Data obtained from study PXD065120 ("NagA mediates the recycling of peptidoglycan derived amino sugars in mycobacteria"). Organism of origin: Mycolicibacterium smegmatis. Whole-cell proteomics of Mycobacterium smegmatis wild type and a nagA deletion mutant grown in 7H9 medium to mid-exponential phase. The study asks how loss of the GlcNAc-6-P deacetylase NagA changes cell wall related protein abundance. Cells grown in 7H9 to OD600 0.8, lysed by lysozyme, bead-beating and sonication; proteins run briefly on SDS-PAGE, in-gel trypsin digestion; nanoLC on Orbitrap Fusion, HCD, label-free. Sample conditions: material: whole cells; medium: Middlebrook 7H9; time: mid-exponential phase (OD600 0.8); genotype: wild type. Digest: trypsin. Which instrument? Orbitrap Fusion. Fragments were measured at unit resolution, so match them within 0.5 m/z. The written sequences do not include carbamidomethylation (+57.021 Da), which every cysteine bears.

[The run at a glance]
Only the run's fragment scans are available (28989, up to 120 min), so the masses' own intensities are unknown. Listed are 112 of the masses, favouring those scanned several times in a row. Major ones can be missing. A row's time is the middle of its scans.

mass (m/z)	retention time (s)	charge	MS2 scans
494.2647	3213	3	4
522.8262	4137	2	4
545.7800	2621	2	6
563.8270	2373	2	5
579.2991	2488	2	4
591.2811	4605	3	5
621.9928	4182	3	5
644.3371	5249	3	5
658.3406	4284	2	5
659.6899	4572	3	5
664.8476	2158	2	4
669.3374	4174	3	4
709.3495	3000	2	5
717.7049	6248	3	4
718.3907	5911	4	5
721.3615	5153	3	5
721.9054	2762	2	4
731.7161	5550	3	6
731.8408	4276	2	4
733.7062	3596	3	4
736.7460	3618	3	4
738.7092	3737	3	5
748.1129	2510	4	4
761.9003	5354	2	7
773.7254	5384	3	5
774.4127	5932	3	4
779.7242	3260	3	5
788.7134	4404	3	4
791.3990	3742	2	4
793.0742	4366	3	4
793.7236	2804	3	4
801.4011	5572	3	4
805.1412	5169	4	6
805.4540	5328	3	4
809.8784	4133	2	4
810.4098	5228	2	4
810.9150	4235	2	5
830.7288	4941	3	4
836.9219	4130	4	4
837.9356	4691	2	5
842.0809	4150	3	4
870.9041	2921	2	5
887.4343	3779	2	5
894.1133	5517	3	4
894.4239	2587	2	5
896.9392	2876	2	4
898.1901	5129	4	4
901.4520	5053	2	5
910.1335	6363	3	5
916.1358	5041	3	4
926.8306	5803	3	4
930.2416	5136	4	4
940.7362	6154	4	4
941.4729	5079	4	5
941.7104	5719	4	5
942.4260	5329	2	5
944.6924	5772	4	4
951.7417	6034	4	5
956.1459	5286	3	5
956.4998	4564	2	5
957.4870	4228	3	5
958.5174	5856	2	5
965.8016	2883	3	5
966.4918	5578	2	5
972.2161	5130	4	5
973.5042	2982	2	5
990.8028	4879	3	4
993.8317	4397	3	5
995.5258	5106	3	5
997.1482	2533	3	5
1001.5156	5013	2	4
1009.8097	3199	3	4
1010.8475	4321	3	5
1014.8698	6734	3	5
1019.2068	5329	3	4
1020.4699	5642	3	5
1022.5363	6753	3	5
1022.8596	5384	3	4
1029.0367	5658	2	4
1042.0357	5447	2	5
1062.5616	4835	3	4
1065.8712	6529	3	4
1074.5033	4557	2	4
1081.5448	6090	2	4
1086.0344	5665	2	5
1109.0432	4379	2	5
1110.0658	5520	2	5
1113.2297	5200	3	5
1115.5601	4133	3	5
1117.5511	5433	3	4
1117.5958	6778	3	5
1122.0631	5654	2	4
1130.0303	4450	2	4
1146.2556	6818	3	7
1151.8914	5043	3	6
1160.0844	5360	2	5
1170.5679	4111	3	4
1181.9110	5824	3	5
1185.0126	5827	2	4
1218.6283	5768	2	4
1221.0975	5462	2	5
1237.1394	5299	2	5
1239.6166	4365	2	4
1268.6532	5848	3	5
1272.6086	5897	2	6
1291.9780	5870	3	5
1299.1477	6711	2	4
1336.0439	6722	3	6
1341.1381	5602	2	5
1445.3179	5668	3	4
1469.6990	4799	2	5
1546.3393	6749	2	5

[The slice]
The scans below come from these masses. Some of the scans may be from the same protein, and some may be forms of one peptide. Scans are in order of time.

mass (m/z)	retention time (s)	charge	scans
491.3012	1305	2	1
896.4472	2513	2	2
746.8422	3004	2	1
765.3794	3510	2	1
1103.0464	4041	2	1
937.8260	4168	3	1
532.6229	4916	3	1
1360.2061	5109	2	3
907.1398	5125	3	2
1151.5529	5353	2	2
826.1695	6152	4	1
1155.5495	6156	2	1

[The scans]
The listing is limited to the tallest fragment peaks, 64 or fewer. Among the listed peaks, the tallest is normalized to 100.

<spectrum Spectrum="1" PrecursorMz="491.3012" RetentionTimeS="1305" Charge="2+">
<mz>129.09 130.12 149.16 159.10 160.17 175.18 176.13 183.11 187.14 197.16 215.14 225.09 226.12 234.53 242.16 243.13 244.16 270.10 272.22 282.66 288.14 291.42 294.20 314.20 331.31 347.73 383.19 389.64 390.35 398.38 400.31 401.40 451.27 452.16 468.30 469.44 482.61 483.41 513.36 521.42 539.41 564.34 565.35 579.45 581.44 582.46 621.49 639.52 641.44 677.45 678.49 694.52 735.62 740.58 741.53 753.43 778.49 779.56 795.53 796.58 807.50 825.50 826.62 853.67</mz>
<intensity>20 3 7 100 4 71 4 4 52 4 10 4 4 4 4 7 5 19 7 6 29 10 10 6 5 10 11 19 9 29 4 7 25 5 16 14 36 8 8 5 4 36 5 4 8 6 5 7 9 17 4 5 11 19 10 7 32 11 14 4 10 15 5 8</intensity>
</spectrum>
Rank 1: SVTLIHRR
Est. probability: 99%
Runners-up: none found
From: Thioredoxin reductase (trxB, I7FW12)
Peak labels:
159.10 → a2
175.18 → y1
187.14 → b2
270.10 → b3-H2O
288.14 → b3
291.42 → y4++
314.20 → y2-NH3
331.31 → y2
347.73 → y5++
383.19 → b4-H2O
398.38 → y6++
401.40 → b4
451.27 → y3-NH3
452.16 → y3-NH3 iso1
468.30 → y3
482.61 → precursor-H2O++
564.34 → y4-NH3
565.35 → y4-NH3 iso1
581.44 → y4
677.45 → y5-NH3
678.49 → y5-NH3 iso1
694.52 → y5
778.49 → y6-NH3
779.56 → y6-NH3 iso1
795.53 → y6
796.58 → y6 iso1
807.50 → b7

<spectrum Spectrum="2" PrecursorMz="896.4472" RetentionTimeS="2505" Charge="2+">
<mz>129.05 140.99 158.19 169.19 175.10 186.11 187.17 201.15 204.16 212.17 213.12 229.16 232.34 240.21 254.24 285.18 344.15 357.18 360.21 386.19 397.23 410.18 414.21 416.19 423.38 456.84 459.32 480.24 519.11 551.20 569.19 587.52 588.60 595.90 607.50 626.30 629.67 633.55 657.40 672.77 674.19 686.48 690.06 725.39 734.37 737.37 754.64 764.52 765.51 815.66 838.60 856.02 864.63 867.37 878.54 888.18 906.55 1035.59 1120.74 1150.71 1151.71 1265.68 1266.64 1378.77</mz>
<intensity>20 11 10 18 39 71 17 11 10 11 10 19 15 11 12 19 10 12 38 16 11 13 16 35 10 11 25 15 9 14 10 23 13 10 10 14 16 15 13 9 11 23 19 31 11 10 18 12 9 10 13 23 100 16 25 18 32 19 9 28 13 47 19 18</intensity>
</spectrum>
Rank 1: GQVELDDEGYVKVQGR
Est. probability: 99%
Runners-up: none found
From: Thioredoxin reductase (trxB, I7FW12)
Peak labels:
158.19 → a2 or y1-NH3
169.19 → b2-NH3
175.10 → y1
186.11 → b2
285.18 → b3
360.21 → y3
386.19 → a4
397.23 → b4-NH3
414.21 → b4
459.32 → y4
587.52 → y5
633.55 → y11++
686.48 → y6
690.06 → y12++
754.64 → y13++
906.55 → y8
1035.59 → y9
1150.71 → y10
1151.71 → y10 iso1
1265.68 → y11
1266.64 → y11 iso1
1378.77 → y12

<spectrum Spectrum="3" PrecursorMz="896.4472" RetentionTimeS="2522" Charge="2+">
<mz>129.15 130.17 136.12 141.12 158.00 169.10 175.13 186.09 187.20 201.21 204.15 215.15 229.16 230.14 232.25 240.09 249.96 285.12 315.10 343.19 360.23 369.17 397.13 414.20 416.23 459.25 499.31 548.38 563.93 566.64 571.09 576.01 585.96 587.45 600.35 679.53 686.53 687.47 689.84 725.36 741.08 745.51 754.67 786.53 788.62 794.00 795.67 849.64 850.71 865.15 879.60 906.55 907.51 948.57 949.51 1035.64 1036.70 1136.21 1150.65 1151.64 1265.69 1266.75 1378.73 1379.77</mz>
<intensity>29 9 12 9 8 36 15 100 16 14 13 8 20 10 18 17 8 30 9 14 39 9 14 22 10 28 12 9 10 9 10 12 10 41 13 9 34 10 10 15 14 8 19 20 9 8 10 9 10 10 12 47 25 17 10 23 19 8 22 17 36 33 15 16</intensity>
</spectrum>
Same precursor as scan 2 and at about the same time. The peaks in common include that scan's y6, y8, y9, y10, y11, y12, y12++ and y13++.
Rank 1: GQVELDDEGYVKVQGR
Est. probability: 99%
Runners-up: none found
From: Thioredoxin reductase (trxB, I7FW12)
Peak labels:
136.12 → Imm-Y
169.10 → b2-NH3
175.13 → y1
186.09 → b2
215.15 → y2-NH3
232.25 → y2
285.12 → b3
343.19 → y3-NH3
360.23 → y3
397.13 → b4-NH3
414.20 → b4
459.25 → y4
499.31 → a5
576.01 → y10++
587.45 → y5
686.53 → y6
687.47 → y6 iso1
689.84 → y12++
754.67 → y13++
849.64 → y7
906.55 → y8
907.51 → y8 iso1
1035.64 → y9
1036.70 → y9 iso1
1150.65 → y10
1151.64 → y10 iso1
1265.69 → y11
1266.75 → y11 iso1
1378.73 → y12
1379.77 → y12 iso1

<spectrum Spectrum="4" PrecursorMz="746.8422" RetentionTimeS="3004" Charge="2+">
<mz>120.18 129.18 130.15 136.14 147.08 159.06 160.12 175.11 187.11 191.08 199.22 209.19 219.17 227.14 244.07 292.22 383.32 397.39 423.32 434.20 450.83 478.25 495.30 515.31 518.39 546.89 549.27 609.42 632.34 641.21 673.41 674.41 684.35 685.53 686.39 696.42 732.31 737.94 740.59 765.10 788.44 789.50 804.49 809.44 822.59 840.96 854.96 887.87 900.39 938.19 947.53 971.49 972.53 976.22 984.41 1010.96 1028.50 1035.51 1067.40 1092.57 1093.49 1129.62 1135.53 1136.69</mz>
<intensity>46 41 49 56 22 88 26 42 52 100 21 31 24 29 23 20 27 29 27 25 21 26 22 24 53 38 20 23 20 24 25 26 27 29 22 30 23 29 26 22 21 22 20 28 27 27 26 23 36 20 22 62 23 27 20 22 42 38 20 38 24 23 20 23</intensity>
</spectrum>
Rank 1: EGITGPELM(ox)DQMR
Est. probability: 98%
Runners-up: none found
From: Thioredoxin reductase (trxB, I7FW12)
Peak labels:
159.06 → a2
175.11 → y1
187.11 → b2
383.32 → b4-H2O
434.20 → y3
518.39 → y8++
546.89 → y9++
549.27 → y4
684.35 → b7
696.42 → y5
737.94 → precursor-H2O++
809.44 → y6
1035.51 → y8
1092.57 → y9
1093.49 → y9 iso1

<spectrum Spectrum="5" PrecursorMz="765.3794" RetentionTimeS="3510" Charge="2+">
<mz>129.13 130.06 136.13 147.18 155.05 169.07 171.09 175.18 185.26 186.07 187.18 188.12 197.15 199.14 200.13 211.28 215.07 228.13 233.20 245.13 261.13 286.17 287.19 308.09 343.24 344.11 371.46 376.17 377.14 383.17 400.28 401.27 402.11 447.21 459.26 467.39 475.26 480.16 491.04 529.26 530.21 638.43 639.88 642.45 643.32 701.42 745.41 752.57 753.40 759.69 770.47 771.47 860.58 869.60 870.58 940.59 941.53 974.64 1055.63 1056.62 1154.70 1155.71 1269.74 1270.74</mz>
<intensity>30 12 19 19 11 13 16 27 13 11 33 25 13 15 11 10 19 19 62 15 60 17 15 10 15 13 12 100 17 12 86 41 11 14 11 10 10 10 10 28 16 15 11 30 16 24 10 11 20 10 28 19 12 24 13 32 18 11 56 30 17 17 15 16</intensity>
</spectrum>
Rank 1: MEDVDAVQLEGPVK
Est. probability: 99%
Runners-up: none found
From: Thioredoxin reductase (trxB, I7FW12)
Peak labels:
129.13 → y1-H2O
147.18 → y1
228.13 → y2-H2O
233.20 → a2
261.13 → b2
343.24 → y3
376.17 → b3
377.14 → b3 iso1
400.28 → y4
447.21 → a4
475.26 → b4
529.26 → y5
642.45 → y6
770.47 → y7
869.60 → y8
870.58 → y8 iso1
940.59 → y9
941.53 → y9 iso1
1055.63 → y10
1056.62 → y10 iso1
1154.70 → y11
1269.74 → y12

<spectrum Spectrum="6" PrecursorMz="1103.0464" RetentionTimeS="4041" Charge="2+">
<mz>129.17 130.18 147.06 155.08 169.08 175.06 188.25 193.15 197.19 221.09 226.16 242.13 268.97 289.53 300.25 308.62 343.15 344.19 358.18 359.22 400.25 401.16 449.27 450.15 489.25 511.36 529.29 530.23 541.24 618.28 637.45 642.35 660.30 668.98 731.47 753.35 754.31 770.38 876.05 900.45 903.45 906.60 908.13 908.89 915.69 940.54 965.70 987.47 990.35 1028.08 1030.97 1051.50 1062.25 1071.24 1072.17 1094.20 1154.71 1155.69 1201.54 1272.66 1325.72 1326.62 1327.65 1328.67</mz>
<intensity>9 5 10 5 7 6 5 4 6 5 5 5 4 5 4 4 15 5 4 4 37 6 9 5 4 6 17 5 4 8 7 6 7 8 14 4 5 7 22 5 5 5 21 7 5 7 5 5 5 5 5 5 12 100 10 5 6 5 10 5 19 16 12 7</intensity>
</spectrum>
Against scan 5, the neutral mass is about 675.33 Da heavier. Recurring here: that scan's y1, y3, y4, y5, y7, y9 and y11. Shifted by that mass: that scan's b3 to 1051.50 (b9 here).
Rank 1: FGADLRM(ox)EDVDAVQLEGPVK
Est. probability: 99%
Runners-up: none found
From: Thioredoxin reductase (trxB, I7FW12)
Peak labels:
129.17 → y1-H2O
147.06 → y1
343.15 → y3
400.25 → y4
401.16 → y4 iso1
529.29 → y5
530.23 → y5 iso1
660.30 → b6
753.35 → y7-NH3
770.38 → y7
908.13 → y16++
940.54 → y9
1051.50 → b9
1154.71 → y11
1155.69 → y11 iso1

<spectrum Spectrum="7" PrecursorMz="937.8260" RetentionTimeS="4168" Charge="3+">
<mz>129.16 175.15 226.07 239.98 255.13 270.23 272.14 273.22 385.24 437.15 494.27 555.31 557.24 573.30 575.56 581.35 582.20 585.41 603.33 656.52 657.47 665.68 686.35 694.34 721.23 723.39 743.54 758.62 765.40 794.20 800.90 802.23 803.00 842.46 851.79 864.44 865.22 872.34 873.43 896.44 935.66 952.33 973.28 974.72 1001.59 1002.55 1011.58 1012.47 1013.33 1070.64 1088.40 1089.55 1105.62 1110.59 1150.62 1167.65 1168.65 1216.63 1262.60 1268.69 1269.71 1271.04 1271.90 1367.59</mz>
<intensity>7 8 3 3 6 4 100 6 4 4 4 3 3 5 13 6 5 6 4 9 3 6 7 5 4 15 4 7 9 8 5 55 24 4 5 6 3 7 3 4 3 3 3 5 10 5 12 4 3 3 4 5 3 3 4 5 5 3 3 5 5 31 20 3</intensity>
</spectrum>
Rank 1: LRDTVTGEESKLDVTGVFVAIGHDPR
Est. probability: 99%
Runners-up: none found
From: Thioredoxin reductase (trxB, I7FW12)
Peak labels:
175.15 → y1
255.13 → y2-NH3
270.23 → b2
272.14 → y2
385.24 → b3
575.56 → y16+++
581.35 → y5
585.41 → b5
656.52 → b12-H2O++
686.35 → b6
694.34 → y6
743.54 → b7
765.40 → y7
864.44 → y8
872.34 → b8
873.43 → b8 iso1
974.72 → b18++
1001.59 → b9
1002.55 → b9 iso1
1011.58 → y9
1012.47 → y9 iso1
1088.40 → b10
1110.59 → y10
1150.62 → y11-NH3
1167.65 → y11
1168.65 → y11 iso1
1216.63 → b11
1268.69 → y12
1269.71 → y12 iso1
1271.04 → b24++

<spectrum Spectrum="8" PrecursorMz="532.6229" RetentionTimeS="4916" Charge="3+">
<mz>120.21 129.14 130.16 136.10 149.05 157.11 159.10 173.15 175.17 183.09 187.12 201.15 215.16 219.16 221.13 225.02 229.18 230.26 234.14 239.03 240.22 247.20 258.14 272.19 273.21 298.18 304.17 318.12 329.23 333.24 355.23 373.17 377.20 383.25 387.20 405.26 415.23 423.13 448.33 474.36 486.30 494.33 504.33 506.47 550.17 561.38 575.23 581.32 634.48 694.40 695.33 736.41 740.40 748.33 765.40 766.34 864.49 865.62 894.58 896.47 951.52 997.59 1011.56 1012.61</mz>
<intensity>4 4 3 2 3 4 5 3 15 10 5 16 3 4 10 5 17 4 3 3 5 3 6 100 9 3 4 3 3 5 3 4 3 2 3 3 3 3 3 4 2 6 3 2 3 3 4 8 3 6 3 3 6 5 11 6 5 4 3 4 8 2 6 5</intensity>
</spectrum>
Compared with scan 7, this peptide measures about 1215.61 Da lighter. Shared peaks include scan 7's y1, y2, y5, y6, y7, y8 and y9.
Rank 1: LDVTGVFVAIGHDPR
Est. probability: 99%
Runners-up: none found
From: Thioredoxin reductase (trxB, I7FW12)
Peak labels:
157.11 → y1-H2O
175.17 → y1
201.15 → a2
229.18 → b2
272.19 → y2
383.25 → y7++
387.20 → y3
486.30 → b5
506.47 → y9++
581.32 → y5
694.40 → y6
695.33 → y6 iso1
765.40 → y7
766.34 → y7 iso1
864.49 → y8
997.59 → b10-H2O
1011.56 → y9

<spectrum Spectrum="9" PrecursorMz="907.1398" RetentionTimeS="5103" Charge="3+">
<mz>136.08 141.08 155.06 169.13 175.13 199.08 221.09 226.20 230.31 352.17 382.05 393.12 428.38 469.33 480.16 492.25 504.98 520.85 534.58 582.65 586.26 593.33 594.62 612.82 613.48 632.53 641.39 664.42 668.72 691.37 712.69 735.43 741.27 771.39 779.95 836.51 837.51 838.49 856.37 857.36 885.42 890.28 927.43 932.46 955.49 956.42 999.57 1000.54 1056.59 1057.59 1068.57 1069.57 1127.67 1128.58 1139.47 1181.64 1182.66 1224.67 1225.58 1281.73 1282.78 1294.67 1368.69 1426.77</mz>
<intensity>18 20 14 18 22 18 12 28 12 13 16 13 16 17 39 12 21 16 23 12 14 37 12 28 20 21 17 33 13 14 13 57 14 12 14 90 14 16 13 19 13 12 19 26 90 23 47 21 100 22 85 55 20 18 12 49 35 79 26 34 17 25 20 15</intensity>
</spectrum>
Rank 1: STSQTVHDVIIIGSGPAGYTAAIYAAR
Est. probability: 99%
Runners-up: none found
From: Thioredoxin reductase (trxB, I7FW12)
Peak labels:
136.08 → Imm-Y
175.13 → y1
480.16 → y4
586.26 → b6-H2O
593.33 → y5
612.82 → y12++
632.53 → y13-H2O++
641.39 → y13++
664.42 → y6
735.43 → y7
741.27 → b7
836.51 → y8
837.51 → y8 iso1
838.49 → b8-H2O or y25-H2O+++
856.37 → b8
932.46 → y19++
955.49 → b9
956.42 → b9 iso1
999.57 → y9
1000.54 → y9 iso1
1056.59 → y10
1057.59 → y10 iso1
1068.57 → b10
1069.57 → b10 iso1
1127.67 → y11
1181.64 → b11
1182.66 → b11 iso1
1224.67 → y12
1225.58 → y12 iso1
1281.73 → y13
1282.78 → y13 iso1
1294.67 → b12
1368.69 → y14

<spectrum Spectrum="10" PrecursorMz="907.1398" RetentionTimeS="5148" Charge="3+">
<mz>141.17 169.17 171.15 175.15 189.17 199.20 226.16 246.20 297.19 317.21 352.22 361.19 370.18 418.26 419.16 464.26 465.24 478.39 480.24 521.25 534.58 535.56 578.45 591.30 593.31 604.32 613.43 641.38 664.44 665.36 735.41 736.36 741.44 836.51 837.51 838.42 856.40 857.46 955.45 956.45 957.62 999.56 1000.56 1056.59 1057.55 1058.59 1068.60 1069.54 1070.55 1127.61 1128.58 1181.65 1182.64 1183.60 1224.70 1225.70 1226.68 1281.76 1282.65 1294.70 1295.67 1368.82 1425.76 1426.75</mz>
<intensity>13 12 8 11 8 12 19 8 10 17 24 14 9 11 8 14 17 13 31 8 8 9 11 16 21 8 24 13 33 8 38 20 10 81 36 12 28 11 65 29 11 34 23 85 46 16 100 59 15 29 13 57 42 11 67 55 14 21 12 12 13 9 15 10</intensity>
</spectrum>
The same precursor as scan 9. Shared peaks include scan 9's y8, y9, y10, y11, y12, y13, y13++ and y14.
Rank 1: STSQTVHDVIIIGSGPAGYTAAIYAAR
Est. probability: 99%
Runners-up: none found
From: Thioredoxin reductase (trxB, I7FW12)
Peak labels:
171.15 → b2-H2O
175.15 → y1
189.17 → b2
246.20 → y2
297.19 → y5++
317.21 → y3
478.39 → b9++
480.24 → y4
534.58 → b10++
591.30 → b11++
593.31 → y5
604.32 → b6
641.38 → y13++
664.44 → y6
665.36 → y6 iso1
735.41 → y7
736.36 → y7 iso1
741.44 → b7
836.51 → y8
837.51 → y8 iso1
856.40 → b8
857.46 → b8 iso1
955.45 → b9
956.45 → b9 iso1
999.56 → y9
1000.56 → y9 iso1
1056.59 → y10
1057.55 → y10 iso1
1068.60 → b10
1069.54 → b10 iso1
1127.61 → y11
1128.58 → y11 iso1
1181.65 → b11
1182.64 → b11 iso1
1224.70 → y12
1225.70 → y12 iso1
1281.76 → y13
1282.65 → y13 iso1
1294.70 → b12
1368.82 → y14
1425.76 → y15
1426.75 → y15 iso1

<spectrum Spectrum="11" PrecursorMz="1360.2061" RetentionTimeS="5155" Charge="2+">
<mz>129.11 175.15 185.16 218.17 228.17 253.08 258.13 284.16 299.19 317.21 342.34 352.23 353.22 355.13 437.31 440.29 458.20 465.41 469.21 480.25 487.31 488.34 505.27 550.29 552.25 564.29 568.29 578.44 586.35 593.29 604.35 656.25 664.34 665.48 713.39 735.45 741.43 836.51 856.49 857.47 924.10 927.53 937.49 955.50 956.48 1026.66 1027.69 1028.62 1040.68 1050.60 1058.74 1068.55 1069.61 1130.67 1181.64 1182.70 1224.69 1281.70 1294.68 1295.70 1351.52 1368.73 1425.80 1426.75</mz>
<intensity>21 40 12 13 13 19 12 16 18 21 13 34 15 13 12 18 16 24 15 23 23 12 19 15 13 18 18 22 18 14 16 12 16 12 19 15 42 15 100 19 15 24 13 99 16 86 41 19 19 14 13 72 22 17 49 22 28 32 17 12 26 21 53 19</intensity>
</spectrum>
Same neutral mass as scan 9, in a different charge state. The peaks in common include that scan's y4, y5, y6, y7, y8, y12, y13 and y14.
Rank 1: STSQTVHDVIIIGSGPAGYTAAIYAAR
Est. probability: 99%
Runners-up: none found
From: Thioredoxin reductase (trxB, I7FW12)
Peak labels:
175.15 → y1
228.17 → y2-H2O
258.13 → b3-H2O
299.19 → y3-H2O
317.21 → y3
480.25 → y4
487.31 → b5-H2O
505.27 → b5
586.35 → b6-H2O
593.29 → y5
604.35 → b6
664.34 → y6
713.39 → a7 or y15++
735.45 → y7
741.43 → b7
836.51 → y8
856.49 → b8
857.47 → b8 iso1
927.53 → a9
937.49 → b9-H2O
955.50 → b9
956.48 → b9 iso1
1050.60 → b10-H2O
1058.74 → y21++
1068.55 → b10
1069.61 → b10 iso1
1181.64 → b11
1182.70 → b11 iso1
1224.69 → y12
1281.70 → y13
1294.68 → b12
1295.70 → b12 iso1
1351.52 → precursor-H2O++
1368.73 → y14
1425.80 → y15
1426.75 → y15 iso1

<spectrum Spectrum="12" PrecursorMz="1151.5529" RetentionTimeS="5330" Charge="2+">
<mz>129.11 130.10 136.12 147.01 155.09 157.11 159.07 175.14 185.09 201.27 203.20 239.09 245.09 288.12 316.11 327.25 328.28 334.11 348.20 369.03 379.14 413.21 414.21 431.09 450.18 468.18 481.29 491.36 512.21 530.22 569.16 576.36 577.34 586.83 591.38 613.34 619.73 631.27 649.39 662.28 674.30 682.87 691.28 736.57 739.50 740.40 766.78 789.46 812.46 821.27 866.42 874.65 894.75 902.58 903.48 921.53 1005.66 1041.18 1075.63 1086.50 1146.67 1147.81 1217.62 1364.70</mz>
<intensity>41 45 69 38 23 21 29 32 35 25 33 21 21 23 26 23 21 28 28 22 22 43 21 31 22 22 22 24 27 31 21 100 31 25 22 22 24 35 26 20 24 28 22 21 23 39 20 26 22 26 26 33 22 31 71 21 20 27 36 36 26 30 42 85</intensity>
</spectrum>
Rank 1: TTYTSLDGVFAAGDLVDHTYR
Est. probability: 99%
Runners-up: none found
From: Thioredoxin reductase (trxB, I7FW12)
Peak labels:
136.12 → Imm-Y
157.11 → y1-H2O
175.14 → y1 or a2
185.09 → b2-H2O
203.20 → b2
348.20 → b3-H2O
450.18 → b4-NH3
576.36 → y4
577.34 → y4 iso1
649.39 → b6-H2O
674.30 → y5-NH3
682.87 → y12++
691.28 → y5
903.48 → y7
1075.63 → y9
1146.67 → y10
1217.62 → y11
1364.70 → y12

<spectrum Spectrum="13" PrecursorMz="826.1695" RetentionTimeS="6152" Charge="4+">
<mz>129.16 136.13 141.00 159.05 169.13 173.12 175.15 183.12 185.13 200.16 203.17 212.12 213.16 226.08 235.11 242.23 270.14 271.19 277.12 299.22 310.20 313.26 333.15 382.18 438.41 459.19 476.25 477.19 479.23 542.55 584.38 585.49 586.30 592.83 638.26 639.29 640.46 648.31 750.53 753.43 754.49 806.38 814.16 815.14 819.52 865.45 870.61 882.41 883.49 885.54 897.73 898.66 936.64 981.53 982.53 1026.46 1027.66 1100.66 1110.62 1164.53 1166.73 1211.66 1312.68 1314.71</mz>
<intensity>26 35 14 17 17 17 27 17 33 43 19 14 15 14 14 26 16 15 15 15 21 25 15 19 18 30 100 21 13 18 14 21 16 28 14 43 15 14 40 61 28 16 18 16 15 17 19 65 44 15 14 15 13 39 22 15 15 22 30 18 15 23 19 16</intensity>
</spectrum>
Rank 1: AQLKPLVFEGTQFGGALMTTTEVENYPGFR
Est. probability: 99%
Runners-up: none found
From: Thioredoxin reductase (trxB, I7FW12)
Peak labels:
136.13 → Imm-Y
175.15 → y1
183.12 → b2-NH3
200.16 → b2
313.26 → b3
476.25 → y4
477.19 → y4 iso1
542.55 → b10++
592.83 → b11++
639.29 → y5
640.46 → y5 iso1
750.53 → b7
753.43 → y6
754.49 → y6 iso1
814.16 → b16-H2O++
870.61 → b17-H2O++
882.41 → y7
883.49 → y7 iso1
897.73 → b8
981.53 → y8
982.53 → y8 iso1
1110.62 → y9
1166.73 → b11-H2O
1211.66 → y10
1312.68 → y11

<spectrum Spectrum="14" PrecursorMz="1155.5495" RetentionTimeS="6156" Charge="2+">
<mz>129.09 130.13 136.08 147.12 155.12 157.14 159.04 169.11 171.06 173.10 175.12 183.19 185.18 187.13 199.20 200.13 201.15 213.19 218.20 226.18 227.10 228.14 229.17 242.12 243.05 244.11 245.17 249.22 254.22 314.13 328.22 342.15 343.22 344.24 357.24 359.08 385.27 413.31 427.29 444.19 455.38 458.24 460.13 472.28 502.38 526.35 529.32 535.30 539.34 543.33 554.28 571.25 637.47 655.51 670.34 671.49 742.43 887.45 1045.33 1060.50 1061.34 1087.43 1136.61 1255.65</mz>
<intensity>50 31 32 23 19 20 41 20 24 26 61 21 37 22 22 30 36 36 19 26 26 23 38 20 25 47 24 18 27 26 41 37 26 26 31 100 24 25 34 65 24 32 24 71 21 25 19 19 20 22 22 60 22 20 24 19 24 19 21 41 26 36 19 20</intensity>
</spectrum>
Rank 1: DQDIVVVGGGDSAMEEATFLTR
Est. probability: 90%
Runners-up: none found
From: Thioredoxin reductase (trxB, I7FW12)
Peak labels:
157.14 → y1-H2O
175.12 → y1
226.18 → b2-H2O
244.11 → b2
342.15 → b3-NH3
359.08 → b3
444.19 → a4
472.28 → b4
543.33 → a5
554.28 → b5-NH3
571.25 → b5
637.47 → y5
670.34 → b6
1255.65 → y11

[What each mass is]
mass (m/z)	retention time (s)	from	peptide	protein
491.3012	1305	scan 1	SVTLIHRR	trxB
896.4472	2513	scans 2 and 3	GQVELDDEGYVKVQGR	trxB
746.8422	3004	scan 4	EGITGPELM(ox)DQMR	trxB
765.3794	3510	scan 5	MEDVDAVQLEGPVK	trxB
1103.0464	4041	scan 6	FGADLRM(ox)EDVDAVQLEGPVK	trxB
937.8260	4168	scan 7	LRDTVTGEESKLDVTGVFVAIGHDPR	trxB
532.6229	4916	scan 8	LDVTGVFVAIGHDPR	trxB
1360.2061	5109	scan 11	STSQTVHDVIIIGSGPAGYTAAIYAAR	trxB
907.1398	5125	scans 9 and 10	STSQTVHDVIIIGSGPAGYTAAIYAAR	trxB
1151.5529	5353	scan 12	TTYTSLDGVFAAGDLVDHTYR	trxB
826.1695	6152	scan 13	AQLKPLVFEGTQFGGALMTTTEVENYPGFR	trxB
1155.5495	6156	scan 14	DQDIVVVGGGDSAMEEATFLTR	trxB

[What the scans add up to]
- Scans 1, 2, 3, 4, 5, 6, 7, 8, 9, 10, 11, 12, 13 and 14: 11 peptides of Thioredoxin reductase (trxB, I7FW12). These scans cover residues 2-71, 77-96, 147-168, 172-179, 220-245 and 251-287 of its 311 residues.